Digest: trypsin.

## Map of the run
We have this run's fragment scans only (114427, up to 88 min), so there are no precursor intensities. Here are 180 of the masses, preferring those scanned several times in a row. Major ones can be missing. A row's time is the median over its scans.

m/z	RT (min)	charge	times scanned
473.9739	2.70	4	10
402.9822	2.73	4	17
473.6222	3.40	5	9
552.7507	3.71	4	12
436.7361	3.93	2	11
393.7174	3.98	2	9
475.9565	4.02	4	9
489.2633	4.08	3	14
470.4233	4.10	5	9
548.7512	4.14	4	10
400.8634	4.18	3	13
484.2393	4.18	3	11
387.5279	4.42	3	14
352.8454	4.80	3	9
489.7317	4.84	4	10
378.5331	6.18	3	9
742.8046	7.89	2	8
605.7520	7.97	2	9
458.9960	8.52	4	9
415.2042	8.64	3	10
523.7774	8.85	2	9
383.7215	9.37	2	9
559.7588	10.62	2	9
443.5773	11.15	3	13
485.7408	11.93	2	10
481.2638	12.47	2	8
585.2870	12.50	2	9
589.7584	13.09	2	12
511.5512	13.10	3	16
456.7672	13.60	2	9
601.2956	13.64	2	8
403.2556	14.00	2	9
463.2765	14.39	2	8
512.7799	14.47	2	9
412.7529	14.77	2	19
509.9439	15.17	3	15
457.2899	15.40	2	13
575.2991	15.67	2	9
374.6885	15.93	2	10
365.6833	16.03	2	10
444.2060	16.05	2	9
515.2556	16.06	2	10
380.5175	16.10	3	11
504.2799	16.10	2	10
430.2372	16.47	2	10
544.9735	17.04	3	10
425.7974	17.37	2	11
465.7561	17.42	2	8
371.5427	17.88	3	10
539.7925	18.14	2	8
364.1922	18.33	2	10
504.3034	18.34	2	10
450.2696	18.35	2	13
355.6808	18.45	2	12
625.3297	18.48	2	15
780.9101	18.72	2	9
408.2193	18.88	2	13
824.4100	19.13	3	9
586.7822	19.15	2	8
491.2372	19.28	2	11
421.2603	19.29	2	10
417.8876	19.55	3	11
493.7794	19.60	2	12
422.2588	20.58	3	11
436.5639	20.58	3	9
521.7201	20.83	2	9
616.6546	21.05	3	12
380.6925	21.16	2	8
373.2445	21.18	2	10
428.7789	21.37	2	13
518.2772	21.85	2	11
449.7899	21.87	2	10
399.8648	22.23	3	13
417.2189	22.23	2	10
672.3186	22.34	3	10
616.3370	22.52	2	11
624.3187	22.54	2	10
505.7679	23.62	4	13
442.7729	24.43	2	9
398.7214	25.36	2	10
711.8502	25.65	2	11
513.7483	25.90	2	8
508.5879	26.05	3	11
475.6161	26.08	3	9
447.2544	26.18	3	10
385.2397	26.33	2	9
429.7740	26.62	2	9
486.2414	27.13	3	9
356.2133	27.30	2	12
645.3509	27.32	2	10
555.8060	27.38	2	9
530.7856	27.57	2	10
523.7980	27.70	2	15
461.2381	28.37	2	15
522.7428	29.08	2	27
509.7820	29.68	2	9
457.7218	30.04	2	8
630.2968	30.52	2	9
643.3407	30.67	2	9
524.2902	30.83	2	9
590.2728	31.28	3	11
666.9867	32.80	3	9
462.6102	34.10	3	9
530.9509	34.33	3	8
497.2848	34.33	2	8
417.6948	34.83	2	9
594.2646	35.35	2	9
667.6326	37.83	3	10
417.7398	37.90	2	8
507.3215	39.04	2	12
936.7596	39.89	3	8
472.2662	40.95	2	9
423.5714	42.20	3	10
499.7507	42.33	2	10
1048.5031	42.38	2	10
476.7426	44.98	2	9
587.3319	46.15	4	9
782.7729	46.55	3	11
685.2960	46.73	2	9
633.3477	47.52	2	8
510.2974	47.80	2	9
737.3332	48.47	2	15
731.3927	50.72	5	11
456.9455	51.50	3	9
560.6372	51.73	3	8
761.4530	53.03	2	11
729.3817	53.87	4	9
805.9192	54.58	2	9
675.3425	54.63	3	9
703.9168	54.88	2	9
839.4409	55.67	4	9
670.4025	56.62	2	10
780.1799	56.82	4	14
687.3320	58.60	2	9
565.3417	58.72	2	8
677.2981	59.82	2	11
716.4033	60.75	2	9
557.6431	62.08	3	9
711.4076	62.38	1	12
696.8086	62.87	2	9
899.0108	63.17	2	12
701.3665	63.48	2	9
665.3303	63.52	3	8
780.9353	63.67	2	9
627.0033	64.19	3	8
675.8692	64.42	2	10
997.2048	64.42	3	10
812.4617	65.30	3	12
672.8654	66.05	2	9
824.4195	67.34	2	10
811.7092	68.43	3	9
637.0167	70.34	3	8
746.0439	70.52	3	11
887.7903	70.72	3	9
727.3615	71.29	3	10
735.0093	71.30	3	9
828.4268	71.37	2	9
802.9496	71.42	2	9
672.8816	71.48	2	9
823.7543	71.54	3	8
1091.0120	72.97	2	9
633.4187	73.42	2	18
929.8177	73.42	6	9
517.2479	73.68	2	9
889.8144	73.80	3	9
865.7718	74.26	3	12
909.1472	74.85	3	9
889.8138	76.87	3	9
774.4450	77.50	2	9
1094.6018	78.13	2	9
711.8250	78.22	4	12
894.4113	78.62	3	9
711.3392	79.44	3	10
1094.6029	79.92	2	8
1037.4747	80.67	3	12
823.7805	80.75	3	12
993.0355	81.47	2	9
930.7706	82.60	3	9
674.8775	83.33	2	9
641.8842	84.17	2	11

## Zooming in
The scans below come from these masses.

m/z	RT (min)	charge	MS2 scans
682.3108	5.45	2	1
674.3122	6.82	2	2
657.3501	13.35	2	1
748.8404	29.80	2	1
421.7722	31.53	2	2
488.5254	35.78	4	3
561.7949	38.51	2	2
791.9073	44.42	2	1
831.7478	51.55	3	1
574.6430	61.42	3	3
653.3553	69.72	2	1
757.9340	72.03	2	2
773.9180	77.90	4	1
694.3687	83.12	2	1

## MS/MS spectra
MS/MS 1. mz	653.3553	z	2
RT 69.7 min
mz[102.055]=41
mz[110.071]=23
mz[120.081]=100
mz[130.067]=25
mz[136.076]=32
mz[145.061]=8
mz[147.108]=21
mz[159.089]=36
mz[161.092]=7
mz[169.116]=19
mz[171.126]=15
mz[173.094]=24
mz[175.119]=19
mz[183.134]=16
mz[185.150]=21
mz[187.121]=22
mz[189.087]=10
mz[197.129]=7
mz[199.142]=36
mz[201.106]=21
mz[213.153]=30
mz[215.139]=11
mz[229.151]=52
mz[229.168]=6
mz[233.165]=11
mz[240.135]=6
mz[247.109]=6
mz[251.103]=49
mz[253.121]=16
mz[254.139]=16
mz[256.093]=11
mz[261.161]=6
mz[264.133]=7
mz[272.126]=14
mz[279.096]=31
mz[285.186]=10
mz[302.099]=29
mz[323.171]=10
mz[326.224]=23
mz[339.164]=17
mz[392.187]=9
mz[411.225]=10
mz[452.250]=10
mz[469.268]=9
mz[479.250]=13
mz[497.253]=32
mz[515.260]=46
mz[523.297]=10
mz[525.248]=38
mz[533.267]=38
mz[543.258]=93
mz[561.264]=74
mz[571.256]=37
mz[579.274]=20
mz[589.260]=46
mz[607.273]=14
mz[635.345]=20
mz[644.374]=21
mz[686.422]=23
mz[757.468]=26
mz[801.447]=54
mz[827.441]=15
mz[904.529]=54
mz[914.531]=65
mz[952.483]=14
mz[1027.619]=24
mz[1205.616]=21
Best hit: DYIIDLDLIGR (prob. 0.99)
Fragment annotation:
* 136.076 = imm(Y)
* 175.119 = y1
* 251.103 = a2
* 279.096 = b2
* 392.187 = b3
* 686.422 = y6
* 801.447 = y7
* 914.531 = y8
* 1027.619 = y9

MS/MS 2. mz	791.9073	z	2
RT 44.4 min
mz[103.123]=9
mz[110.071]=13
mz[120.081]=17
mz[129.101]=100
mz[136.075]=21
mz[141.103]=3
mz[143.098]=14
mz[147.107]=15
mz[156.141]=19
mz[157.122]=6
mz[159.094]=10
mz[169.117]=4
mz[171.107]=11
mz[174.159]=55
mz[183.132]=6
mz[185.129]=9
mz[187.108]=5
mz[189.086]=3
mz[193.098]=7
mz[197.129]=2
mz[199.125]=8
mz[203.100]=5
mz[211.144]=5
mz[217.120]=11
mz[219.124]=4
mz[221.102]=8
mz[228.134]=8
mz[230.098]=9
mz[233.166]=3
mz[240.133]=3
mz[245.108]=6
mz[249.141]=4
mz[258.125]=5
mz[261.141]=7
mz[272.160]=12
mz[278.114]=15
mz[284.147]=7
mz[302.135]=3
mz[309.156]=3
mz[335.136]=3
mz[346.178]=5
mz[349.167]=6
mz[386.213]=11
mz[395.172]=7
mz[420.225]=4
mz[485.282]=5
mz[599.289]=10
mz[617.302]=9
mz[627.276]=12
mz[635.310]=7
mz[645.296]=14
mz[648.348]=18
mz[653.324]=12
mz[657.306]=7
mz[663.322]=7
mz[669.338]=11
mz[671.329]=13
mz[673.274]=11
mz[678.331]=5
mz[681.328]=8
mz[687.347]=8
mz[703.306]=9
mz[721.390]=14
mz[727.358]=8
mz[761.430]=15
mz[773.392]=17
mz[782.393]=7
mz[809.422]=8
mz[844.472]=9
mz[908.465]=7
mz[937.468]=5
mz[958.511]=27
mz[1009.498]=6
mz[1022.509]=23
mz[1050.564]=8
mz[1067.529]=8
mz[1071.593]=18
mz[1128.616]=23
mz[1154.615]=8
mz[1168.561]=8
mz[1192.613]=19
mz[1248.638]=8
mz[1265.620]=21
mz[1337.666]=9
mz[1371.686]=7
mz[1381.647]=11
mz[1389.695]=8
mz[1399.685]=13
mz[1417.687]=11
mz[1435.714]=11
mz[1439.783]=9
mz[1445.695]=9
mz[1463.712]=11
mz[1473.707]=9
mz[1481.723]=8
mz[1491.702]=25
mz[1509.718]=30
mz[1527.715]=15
Best hit: GYGLGINM[Oxidation]LYVNPR (prob. 0.90)
Fragment annotation:
* 136.075 = imm(Y)
* 193.098 = a2
* 278.114 = b3
* 386.213 = y3
* 485.282 = y4
* 648.348 = y5
* 761.430 = y6
* 844.472 = y7-64
* 908.465 = y7
* 958.511 = y8-64
* 1022.509 = y8
* 1071.593 = y9-64
* 1128.616 = y10-64
* 1192.613 = y10

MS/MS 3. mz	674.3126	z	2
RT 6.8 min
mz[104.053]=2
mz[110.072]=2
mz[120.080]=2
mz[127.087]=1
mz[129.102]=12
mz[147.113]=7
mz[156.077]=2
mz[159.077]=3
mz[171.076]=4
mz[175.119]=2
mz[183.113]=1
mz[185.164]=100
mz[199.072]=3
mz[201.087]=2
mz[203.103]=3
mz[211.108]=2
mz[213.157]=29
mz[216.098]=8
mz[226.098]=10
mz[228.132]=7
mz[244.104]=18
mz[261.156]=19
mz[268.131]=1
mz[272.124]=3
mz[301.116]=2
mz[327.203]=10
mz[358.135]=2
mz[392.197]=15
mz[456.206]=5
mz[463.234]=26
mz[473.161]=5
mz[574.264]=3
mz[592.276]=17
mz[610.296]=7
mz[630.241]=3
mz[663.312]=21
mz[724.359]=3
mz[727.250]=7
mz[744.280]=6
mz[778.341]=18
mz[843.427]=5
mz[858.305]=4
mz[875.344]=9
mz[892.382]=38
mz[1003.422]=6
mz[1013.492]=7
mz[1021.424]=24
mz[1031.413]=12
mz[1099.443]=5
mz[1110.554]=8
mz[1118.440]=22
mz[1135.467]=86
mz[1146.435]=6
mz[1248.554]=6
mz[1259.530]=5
Best hit: VINENDAEAMNK (prob. 0.99)
Fragment annotation:
* 104.053 = imm(M)
* 129.102 = y1-18
* 147.113 = y1
* 185.164 = a2
* 201.087 = internal-AE
* 213.157 = b2
* 261.156 = y2
* 272.124 = internal-AEA
* 301.116 = internal-NDA
* 327.203 = b3
* 358.135 = internal-NEN
* 392.197 = y3
* 463.234 = y4
* 473.161 = internal-NEND
* 574.264 = y5-18
* 592.276 = y5
* 663.312 = y6
* 778.341 = y7
* 892.382 = y8
* 1003.422 = y9-18
* 1021.424 = y9
* 1118.440 = y10-17
* 1135.467 = y10
* 1248.554 = y11

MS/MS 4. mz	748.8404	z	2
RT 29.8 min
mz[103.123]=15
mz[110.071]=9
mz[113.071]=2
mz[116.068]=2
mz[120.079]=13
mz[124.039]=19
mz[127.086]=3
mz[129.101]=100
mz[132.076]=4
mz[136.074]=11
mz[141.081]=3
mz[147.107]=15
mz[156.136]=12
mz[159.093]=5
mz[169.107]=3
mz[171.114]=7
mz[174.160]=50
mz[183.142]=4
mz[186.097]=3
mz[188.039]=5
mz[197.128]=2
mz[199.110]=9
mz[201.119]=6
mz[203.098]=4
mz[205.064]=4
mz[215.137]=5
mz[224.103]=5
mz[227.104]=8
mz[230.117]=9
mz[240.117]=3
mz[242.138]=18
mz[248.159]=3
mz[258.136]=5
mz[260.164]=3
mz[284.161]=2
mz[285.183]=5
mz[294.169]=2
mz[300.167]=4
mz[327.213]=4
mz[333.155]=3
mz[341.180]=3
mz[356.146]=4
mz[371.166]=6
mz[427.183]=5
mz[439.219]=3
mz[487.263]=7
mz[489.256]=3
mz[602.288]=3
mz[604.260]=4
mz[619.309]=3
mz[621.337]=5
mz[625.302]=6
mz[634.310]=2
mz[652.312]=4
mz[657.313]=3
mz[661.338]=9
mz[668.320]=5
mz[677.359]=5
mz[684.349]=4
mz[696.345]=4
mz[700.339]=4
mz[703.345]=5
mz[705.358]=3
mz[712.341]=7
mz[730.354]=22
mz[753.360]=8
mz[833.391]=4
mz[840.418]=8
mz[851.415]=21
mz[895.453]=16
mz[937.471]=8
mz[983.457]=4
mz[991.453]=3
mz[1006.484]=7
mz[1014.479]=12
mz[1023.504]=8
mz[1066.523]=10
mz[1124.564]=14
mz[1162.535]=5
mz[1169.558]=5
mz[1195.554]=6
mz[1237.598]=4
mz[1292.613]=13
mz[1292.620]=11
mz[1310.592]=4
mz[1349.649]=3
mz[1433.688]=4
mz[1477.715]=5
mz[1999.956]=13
Best hit: GM[Oxidation]PEEAIQWYEK (prob. 0.85)
Fragment annotation:
* 129.101 = y1-18
* 136.074 = imm(Y)
* 159.093 = imm(W)
* 205.064 = b2
* 439.219 = y3
* 625.302 = y4
* 753.360 = y5
* 937.471 = y7
* 1066.523 = y8
* 1195.554 = y9
* 1292.613 = y10

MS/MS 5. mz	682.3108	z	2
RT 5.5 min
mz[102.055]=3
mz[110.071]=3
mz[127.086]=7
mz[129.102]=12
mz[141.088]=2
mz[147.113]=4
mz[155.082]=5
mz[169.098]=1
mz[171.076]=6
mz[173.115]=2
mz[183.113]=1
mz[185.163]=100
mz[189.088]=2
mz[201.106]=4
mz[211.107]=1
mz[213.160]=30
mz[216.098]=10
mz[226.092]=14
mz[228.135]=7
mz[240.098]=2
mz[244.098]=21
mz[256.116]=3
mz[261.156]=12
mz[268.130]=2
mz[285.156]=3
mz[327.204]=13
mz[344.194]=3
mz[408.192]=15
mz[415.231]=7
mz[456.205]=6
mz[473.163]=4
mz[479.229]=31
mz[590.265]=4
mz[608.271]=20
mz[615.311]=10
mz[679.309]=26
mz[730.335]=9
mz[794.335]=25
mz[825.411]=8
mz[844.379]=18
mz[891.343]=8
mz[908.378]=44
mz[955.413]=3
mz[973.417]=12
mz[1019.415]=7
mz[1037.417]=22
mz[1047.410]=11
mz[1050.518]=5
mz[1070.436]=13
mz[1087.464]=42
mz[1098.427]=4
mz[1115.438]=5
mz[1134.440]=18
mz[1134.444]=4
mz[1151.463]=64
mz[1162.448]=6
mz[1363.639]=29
Compared with scan 3, this peptide measures about 16.00 Da heavier. The peaks in common include that scan's b2, b3, y1 and y2. Moved by the same mass: that scan's y3 to 408.192, y4 to 479.229, y5 to 608.271, y6 to 679.309, y7 to 794.335.
Best hit: VINENDAEAM[Oxidation]NK (prob. 0.99)
Fragment annotation:
* 102.055 = imm(E)
* 129.102 = y1-18
* 147.113 = y1
* 185.163 = a2
* 213.160 = b2
* 228.135 = internal-IN
* 261.156 = y2
* 327.204 = b3
* 344.194 = y3-64
* 408.192 = y3
* 415.231 = y4-64
* 473.163 = internal-NEND
* 479.229 = y4
* 590.265 = y5-18
* 608.271 = y5
* 615.311 = y6-64
* 679.309 = y6
* 730.335 = y7-64
* 794.335 = y7
* 844.379 = y8-64
* 908.378 = y8
* 973.417 = y9-64
* 1019.415 = y9-18
* 1037.417 = y9
* 1087.464 = y10-64
* 1134.440 = y10-17
* 1151.463 = y10

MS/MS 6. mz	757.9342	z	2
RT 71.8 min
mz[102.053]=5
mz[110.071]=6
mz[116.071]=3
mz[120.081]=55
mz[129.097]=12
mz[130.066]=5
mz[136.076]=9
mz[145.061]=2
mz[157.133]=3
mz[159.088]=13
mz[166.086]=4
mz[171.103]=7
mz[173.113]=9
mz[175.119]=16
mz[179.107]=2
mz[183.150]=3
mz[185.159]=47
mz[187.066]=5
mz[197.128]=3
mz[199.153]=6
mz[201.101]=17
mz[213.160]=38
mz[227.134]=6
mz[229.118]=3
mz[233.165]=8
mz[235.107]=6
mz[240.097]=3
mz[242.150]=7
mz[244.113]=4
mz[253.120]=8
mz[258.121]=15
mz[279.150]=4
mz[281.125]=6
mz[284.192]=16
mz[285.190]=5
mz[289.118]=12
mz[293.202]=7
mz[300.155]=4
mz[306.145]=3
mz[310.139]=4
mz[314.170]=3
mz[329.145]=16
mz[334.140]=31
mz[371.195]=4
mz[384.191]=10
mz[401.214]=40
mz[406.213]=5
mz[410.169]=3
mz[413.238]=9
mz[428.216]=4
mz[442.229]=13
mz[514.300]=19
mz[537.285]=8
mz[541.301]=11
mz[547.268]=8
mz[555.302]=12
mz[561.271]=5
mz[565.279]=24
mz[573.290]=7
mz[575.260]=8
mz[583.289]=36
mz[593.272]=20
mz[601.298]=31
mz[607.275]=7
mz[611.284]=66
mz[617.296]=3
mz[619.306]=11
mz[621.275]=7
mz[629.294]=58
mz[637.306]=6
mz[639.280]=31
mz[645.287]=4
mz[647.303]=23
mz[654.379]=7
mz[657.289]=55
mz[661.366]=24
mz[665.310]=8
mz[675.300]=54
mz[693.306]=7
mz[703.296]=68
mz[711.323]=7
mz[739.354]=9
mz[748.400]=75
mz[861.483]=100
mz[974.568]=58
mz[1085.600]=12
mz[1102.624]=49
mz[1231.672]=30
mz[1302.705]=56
Best hit: VLAEQILSFLPER (prob. 0.99)
Fragment annotation:
* 120.081 = imm(F)
* 175.119 = y1
* 213.160 = b2
* 235.107 = internal-SF
* 242.150 = internal-QI
* 314.170 = internal-LAE
* 329.145 = internal-AEQ
* 371.195 = internal-EQI
* 384.191 = y3-17
* 401.214 = y3
* 413.238 = b4
* 442.229 = internal-LAEQ
* 514.300 = y4
* 541.301 = b5
* 654.379 = b6
* 661.366 = y5
* 748.400 = y6
* 861.483 = y7
* 974.568 = y8
* 1085.600 = y9-17
* 1102.624 = y9
* 1231.672 = y10
* 1302.705 = y11

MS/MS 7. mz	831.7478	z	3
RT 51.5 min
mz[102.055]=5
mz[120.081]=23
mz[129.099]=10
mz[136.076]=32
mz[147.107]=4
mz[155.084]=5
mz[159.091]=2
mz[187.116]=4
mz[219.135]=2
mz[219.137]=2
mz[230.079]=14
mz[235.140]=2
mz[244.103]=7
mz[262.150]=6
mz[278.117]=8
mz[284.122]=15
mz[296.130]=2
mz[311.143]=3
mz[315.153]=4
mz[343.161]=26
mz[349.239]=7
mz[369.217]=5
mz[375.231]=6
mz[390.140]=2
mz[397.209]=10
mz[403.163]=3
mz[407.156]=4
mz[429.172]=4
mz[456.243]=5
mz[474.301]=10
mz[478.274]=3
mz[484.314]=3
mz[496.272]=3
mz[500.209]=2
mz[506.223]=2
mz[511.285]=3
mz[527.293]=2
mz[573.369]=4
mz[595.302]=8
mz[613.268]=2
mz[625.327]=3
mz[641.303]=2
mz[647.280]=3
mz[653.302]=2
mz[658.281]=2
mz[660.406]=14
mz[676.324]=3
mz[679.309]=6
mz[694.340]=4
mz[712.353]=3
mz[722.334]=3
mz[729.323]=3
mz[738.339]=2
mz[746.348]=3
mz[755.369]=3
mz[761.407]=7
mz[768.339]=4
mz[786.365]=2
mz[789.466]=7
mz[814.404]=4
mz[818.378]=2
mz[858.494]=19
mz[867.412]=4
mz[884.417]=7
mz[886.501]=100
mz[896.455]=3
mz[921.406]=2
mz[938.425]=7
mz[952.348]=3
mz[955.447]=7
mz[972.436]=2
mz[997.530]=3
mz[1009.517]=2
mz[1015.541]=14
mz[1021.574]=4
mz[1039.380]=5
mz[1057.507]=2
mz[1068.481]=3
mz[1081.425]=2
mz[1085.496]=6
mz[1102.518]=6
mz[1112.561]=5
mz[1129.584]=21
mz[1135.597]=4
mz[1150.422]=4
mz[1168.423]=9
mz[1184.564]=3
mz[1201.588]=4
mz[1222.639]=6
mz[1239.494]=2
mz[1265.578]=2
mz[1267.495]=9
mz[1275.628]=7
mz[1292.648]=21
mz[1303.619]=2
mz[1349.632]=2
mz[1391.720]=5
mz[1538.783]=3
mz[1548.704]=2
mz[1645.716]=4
Best hit: NDLIANNEAFVYNEPESVVISR (prob. 0.99)
Fragment annotation:
* 102.055 = imm(E)
* 120.081 = imm(F)
* 136.076 = imm(Y)
* 230.079 = b2
* 262.150 = y2
* 343.161 = b3
* 375.231 = y3
* 407.156 = internal-YNE
* 429.172 = internal-ANNE
* 456.243 = b4
* 474.301 = y4
* 506.223 = internal-VYNE
* 573.369 = y5
* 660.406 = y6
* 738.339 = b7-17
* 755.369 = b7
* 884.417 = b8
* 886.501 = y8
* 938.425 = b9-17
* 955.447 = b9
* 997.530 = y9-18
* 1015.541 = y9
* 1085.496 = b10-17
* 1102.518 = b10
* 1112.561 = y10-17
* 1129.584 = y10
* 1184.564 = b11-17
* 1201.588 = b11
* 1275.628 = y11-17
* 1292.648 = y11
* 1391.720 = y12
* 1538.783 = y13

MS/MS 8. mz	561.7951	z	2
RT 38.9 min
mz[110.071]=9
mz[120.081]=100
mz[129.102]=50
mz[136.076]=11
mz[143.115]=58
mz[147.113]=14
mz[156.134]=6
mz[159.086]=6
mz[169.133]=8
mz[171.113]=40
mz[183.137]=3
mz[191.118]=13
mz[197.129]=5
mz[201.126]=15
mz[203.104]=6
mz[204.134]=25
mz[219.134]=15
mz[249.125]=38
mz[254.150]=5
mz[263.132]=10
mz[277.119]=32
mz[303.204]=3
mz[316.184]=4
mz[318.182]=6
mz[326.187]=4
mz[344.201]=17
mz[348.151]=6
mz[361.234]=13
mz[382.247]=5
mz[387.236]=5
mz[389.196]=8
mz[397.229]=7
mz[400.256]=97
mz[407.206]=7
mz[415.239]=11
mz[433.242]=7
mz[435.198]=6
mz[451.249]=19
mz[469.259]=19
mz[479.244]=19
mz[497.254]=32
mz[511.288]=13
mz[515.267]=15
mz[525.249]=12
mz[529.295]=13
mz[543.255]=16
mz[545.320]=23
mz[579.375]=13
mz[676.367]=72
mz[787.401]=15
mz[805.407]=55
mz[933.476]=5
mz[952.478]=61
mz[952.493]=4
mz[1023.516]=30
Best hit: VAFEFEPVGK (prob. 0.99)
Fragment annotation:
* 120.081 = imm(F)
* 129.102 = y1-18
* 143.115 = a2
* 147.113 = y1
* 169.133 = internal-PV-28
* 171.113 = b2
* 197.129 = internal-PV
* 204.134 = y2
* 249.125 = internal-FE-28
* 254.150 = internal-PVG
* 277.119 = internal-FE
* 303.204 = y3
* 318.182 = b3
* 382.247 = y4-18
* 400.256 = y4
* 511.288 = y5-18
* 529.295 = y5
* 676.367 = y6
* 787.401 = y7-18
* 805.407 = y7
* 952.478 = y8
* 1023.516 = y9

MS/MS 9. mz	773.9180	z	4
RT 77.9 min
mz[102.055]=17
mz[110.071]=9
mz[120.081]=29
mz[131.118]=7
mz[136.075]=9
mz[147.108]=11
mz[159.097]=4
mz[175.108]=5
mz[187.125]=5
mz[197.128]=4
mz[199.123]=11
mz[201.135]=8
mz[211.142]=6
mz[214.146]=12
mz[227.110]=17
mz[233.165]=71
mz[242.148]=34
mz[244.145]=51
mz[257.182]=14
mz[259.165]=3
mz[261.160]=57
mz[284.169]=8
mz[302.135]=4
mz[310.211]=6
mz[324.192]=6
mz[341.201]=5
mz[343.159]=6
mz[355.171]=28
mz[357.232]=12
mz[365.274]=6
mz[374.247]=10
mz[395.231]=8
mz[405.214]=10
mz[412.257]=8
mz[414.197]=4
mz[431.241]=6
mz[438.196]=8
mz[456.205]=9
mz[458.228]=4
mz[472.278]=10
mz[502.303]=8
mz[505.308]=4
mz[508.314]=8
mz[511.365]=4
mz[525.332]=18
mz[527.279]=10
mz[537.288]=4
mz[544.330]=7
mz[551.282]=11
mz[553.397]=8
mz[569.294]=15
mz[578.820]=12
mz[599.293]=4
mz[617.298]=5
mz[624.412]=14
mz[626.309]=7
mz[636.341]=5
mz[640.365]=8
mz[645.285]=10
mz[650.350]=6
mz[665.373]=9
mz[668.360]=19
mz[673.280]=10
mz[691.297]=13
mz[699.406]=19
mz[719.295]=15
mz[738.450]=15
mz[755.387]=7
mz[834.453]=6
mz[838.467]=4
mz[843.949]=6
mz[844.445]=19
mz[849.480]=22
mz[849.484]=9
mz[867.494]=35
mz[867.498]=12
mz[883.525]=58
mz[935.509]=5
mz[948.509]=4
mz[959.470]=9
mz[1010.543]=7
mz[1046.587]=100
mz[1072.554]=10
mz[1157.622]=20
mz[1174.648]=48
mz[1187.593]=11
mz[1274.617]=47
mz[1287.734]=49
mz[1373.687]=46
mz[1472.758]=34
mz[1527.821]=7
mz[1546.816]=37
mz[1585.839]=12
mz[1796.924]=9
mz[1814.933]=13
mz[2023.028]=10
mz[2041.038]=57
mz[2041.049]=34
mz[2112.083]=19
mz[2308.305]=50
Best hit: QIVALVNELAPEQTLVVSDLDYHLFHK as its M+1 isotope (prob. 0.98)
Fragment annotation:
* 102.055 = imm(E)
* 110.071 = imm(H)
* 120.081 = imm(F)
* 136.075 = imm(Y)
* 242.148 = b2
* 284.169 = y2
* 302.135 = internal-VSD
* 324.192 = b3-17
* 341.201 = y5^2
* 343.159 = internal-VNE
* 395.231 = b4-17
* 412.257 = b4
* 431.241 = y3
* 508.314 = b5-17
* 525.332 = b5
* 544.330 = y4
* 569.294 = internal-PEQTL
* 624.412 = b6
* 668.360 = internal-PEQTLV
* 738.450 = b7
* 843.949 = y14^2
* 844.445 = y6
* 849.484 = b8-18
* 867.494 = b8
* 959.470 = y7
* 1072.554 = y8
* 1187.593 = y9
* 1274.617 = y10
* 1373.687 = y11
* 1472.758 = y12
* 1585.839 = y13
* 1796.924 = y15-18
* 1814.933 = y15
* 2023.028 = y17-18
* 2041.038 = y17
* 2112.083 = y18

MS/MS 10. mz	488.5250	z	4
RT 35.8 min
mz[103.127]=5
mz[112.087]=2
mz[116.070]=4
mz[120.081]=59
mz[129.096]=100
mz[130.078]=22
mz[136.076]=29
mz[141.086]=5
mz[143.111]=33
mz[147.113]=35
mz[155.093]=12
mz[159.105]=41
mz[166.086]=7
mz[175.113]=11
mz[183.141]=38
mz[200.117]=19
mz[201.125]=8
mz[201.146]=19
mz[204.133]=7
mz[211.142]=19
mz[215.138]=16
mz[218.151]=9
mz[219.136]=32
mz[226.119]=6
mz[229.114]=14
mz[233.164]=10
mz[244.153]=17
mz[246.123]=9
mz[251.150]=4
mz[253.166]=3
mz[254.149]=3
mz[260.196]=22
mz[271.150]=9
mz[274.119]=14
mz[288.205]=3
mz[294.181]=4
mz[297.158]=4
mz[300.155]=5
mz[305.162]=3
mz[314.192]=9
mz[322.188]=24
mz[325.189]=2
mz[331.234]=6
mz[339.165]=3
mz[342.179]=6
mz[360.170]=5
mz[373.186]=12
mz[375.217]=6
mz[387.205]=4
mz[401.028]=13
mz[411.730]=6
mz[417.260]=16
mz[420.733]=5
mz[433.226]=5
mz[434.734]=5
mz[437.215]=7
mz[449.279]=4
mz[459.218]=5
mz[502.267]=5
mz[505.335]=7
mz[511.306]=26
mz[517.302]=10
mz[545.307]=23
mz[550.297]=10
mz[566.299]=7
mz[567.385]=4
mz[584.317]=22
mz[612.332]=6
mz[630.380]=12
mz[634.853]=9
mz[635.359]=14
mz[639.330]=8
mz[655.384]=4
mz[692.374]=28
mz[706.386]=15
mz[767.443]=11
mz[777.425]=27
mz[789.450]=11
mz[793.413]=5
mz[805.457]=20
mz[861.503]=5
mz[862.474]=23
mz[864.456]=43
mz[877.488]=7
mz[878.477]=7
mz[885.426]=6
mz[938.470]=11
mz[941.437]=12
Best hit: AGAAAKNVPLYQHLADLAK (prob. 0.99)
Fragment annotation:
* 136.076 = imm(Y)
* 147.113 = y1
* 201.125 = y2-17
* 218.151 = y2
* 331.234 = y3
* 342.179 = b5
* 375.217 = y7-18^2
* 517.302 = y5
* 566.299 = b7-18
* 584.317 = b7
* 630.380 = y6
* 634.853 = y11^2
* 767.443 = y7
* 805.457 = y14^2
* 877.488 = y8-18
* 878.477 = y8-17
Probably co-isolated: ISAGVIDFR, 2+, precursor 489.27. Ions: y2 322.188, y3 437.215, y4 550.297, y6 706.386, y7 777.425, y8 864.456

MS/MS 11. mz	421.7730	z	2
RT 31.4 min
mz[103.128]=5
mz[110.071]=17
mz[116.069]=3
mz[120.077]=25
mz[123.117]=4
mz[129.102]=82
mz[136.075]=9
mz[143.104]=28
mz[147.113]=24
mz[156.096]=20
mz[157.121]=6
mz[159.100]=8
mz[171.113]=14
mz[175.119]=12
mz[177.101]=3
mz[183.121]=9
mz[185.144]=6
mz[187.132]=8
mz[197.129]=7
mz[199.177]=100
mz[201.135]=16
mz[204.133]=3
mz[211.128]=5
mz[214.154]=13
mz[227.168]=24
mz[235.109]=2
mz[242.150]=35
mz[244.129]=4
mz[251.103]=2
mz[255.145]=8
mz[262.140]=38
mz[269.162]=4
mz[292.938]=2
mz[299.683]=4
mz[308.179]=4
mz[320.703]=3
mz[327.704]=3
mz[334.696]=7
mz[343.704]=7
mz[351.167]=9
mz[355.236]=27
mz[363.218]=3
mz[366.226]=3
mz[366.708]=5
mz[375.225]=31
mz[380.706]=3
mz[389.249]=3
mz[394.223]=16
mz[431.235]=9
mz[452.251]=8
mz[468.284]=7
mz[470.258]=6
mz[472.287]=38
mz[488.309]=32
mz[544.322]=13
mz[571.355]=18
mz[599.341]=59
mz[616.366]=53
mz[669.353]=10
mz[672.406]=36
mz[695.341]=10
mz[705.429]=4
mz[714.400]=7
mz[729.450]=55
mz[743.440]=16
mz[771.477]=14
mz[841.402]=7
Best hit: LLQLIDK (prob. 0.90)
Fragment annotation:
* 129.102 = y1-18
* 147.113 = y1
* 244.129 = y2-18
* 262.140 = y2
* 299.683 = y5-18^2
* 355.236 = b3
* 375.225 = y3
* 470.258 = internal-QLID
* 488.309 = y4
* 599.341 = y5-17
* 616.366 = y5
* 729.450 = y6

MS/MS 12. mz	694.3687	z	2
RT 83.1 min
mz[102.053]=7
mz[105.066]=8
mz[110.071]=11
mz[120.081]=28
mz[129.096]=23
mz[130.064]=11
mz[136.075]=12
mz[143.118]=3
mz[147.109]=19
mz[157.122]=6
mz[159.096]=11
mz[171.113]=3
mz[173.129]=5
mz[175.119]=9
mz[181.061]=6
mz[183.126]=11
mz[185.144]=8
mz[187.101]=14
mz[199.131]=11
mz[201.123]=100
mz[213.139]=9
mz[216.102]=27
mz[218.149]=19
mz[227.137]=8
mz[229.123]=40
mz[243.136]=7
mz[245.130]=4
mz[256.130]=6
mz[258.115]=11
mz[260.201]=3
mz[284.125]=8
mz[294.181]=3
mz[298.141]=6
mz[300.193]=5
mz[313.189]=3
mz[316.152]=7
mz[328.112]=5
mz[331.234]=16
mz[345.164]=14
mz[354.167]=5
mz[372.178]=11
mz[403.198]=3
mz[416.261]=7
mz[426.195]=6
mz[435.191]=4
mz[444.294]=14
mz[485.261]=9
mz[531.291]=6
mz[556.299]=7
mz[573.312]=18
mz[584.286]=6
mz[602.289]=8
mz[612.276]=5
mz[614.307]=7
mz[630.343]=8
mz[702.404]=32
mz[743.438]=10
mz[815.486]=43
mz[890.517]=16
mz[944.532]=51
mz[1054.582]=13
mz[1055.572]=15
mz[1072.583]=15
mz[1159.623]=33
Best hit: DLSQEIEEILAK (prob. 0.99)
Fragment annotation:
* 201.123 = a2
* 218.149 = y2
* 229.123 = b2
* 243.136 = internal-EI
* 298.141 = b3-18
* 316.152 = b3
* 331.234 = y3
* 354.167 = internal-EIE-18
* 372.178 = internal-EIE
* 426.195 = b4-18
* 485.261 = internal-IEEI
* 702.404 = y6
* 815.486 = y7
* 944.532 = y8
* 1054.582 = y9-18
* 1055.572 = y9-17
* 1072.583 = y9
* 1159.623 = y10

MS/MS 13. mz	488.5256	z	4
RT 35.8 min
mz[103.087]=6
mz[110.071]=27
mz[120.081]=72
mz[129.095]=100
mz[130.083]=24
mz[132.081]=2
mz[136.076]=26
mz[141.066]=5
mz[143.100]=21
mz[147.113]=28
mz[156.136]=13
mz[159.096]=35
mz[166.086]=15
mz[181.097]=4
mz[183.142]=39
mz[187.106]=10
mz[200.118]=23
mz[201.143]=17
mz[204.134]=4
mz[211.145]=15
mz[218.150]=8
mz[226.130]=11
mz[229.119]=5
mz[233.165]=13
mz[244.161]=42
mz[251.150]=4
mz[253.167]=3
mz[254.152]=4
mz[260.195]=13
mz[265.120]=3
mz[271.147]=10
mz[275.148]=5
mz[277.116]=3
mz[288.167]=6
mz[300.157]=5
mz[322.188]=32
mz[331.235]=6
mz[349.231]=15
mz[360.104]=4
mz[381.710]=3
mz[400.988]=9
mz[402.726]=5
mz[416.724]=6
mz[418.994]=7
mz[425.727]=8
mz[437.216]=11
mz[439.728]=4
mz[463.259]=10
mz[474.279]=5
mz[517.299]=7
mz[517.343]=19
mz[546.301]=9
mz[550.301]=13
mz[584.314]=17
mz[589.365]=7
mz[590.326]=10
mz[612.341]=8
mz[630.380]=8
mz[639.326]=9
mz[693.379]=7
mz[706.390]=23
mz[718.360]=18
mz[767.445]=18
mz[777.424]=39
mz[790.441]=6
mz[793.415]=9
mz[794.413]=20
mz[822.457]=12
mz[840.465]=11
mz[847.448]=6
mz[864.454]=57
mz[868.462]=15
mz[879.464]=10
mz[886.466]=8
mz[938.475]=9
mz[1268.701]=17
The same precursor as scan 10 and at about the same time. Recurring here: scan 10's b7, y1, y2, y3, y5, y6 and y7.
Best hit: AGAAAKNVPLYQHLADLAK (prob. 0.90)
Fragment annotation:
* 110.071 = imm(H)
* 136.076 = imm(Y)
* 147.113 = y1
* 218.150 = y2
* 331.235 = y3
* 517.299 = y5
* 584.314 = b7
* 630.380 = y6
* 767.445 = y7
* 1268.701 = y11
Probably co-isolated: ISAGVIDFR, 2+, precursor 489.27. Ions: y2 322.188, y3 437.216, y4 550.301, y6 706.390, y7 777.424, y8 864.454

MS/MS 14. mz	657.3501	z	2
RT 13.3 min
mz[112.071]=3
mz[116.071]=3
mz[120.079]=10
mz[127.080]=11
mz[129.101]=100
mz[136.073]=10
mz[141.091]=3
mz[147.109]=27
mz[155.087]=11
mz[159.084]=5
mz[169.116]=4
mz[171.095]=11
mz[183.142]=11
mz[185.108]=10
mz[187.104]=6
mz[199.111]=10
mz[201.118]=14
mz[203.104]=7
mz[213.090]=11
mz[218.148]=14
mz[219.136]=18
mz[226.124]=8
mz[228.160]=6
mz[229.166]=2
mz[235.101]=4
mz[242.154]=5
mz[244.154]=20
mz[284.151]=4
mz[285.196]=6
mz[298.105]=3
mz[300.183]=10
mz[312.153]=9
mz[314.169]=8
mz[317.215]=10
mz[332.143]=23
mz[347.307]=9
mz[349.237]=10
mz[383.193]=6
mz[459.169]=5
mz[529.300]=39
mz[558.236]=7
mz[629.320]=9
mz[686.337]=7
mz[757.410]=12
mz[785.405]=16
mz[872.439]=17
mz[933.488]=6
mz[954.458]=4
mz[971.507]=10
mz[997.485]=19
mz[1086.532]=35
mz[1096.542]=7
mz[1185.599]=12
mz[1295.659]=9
Best hit: KVDVDEVPDVAK (prob. 0.99)
Fragment annotation:
* 218.148 = y2
* 314.169 = internal-VDV
* 317.215 = y3
* 383.193 = internal-PDVA
* 459.169 = internal-DVDE
* 529.300 = y5
* 686.337 = b6
* 757.410 = y7
* 785.405 = b7
* 872.439 = y8
* 971.507 = y9
* 997.485 = b9
* 1086.532 = y10
* 1185.599 = y11

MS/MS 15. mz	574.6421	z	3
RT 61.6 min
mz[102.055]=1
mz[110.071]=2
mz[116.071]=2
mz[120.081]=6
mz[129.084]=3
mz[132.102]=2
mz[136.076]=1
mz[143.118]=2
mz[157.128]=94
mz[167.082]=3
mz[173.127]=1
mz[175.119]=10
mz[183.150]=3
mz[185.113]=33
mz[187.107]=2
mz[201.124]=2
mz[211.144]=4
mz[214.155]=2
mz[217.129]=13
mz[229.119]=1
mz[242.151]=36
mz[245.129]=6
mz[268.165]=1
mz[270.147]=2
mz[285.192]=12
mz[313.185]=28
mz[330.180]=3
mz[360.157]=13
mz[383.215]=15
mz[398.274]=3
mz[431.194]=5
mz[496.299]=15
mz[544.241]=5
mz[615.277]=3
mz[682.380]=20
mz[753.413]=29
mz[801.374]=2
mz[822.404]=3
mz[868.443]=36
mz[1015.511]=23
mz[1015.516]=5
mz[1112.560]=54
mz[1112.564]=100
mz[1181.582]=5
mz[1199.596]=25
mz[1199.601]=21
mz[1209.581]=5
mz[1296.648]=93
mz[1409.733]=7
Best hit: AIGAIPSPFDAWLAHR (prob. 0.99)
Fragment annotation:
* 110.071 = imm(H)
* 120.081 = imm(F)
* 175.119 = y1
* 183.150 = internal-IP-28
* 211.144 = internal-IP
* 214.155 = a3
* 242.151 = b3
* 245.129 = internal-PF
* 285.192 = a4
* 313.185 = b4
* 360.157 = internal-PFD
* 383.215 = y3
* 431.194 = internal-PFDA
* 496.299 = y4
* 544.241 = internal-PSPFD
* 615.277 = internal-PSPFDA
* 682.380 = y5
* 753.413 = y6
* 868.443 = y7
* 1015.511 = y8
* 1112.564 = y9
* 1181.582 = y10-18
* 1199.596 = y10
* 1296.648 = y11
* 1409.733 = y12

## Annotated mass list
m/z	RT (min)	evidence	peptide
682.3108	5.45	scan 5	VINENDAEAM[Oxidation]NK
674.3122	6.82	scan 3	VINENDAEAMNK
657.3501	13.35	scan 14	KVDVDEVPDVAK
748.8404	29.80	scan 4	GM[Oxidation]PEEAIQWYEK
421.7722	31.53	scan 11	LLQLIDK
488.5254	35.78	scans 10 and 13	AGAAAKNVPLYQHLADLAK
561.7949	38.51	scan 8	VAFEFEPVGK
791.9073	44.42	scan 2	GYGLGINM[Oxidation]LYVNPR
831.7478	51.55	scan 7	NDLIANNEAFVYNEPESVVISR
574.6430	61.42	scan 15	AIGAIPSPFDAWLAHR
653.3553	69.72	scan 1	DYIIDLDLIGR
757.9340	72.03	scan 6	VLAEQILSFLPER
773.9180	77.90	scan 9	QIVALVNELAPEQTLVVSDLDYHLFHK as its M+1 isotope
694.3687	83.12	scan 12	DLSQEIEEILAK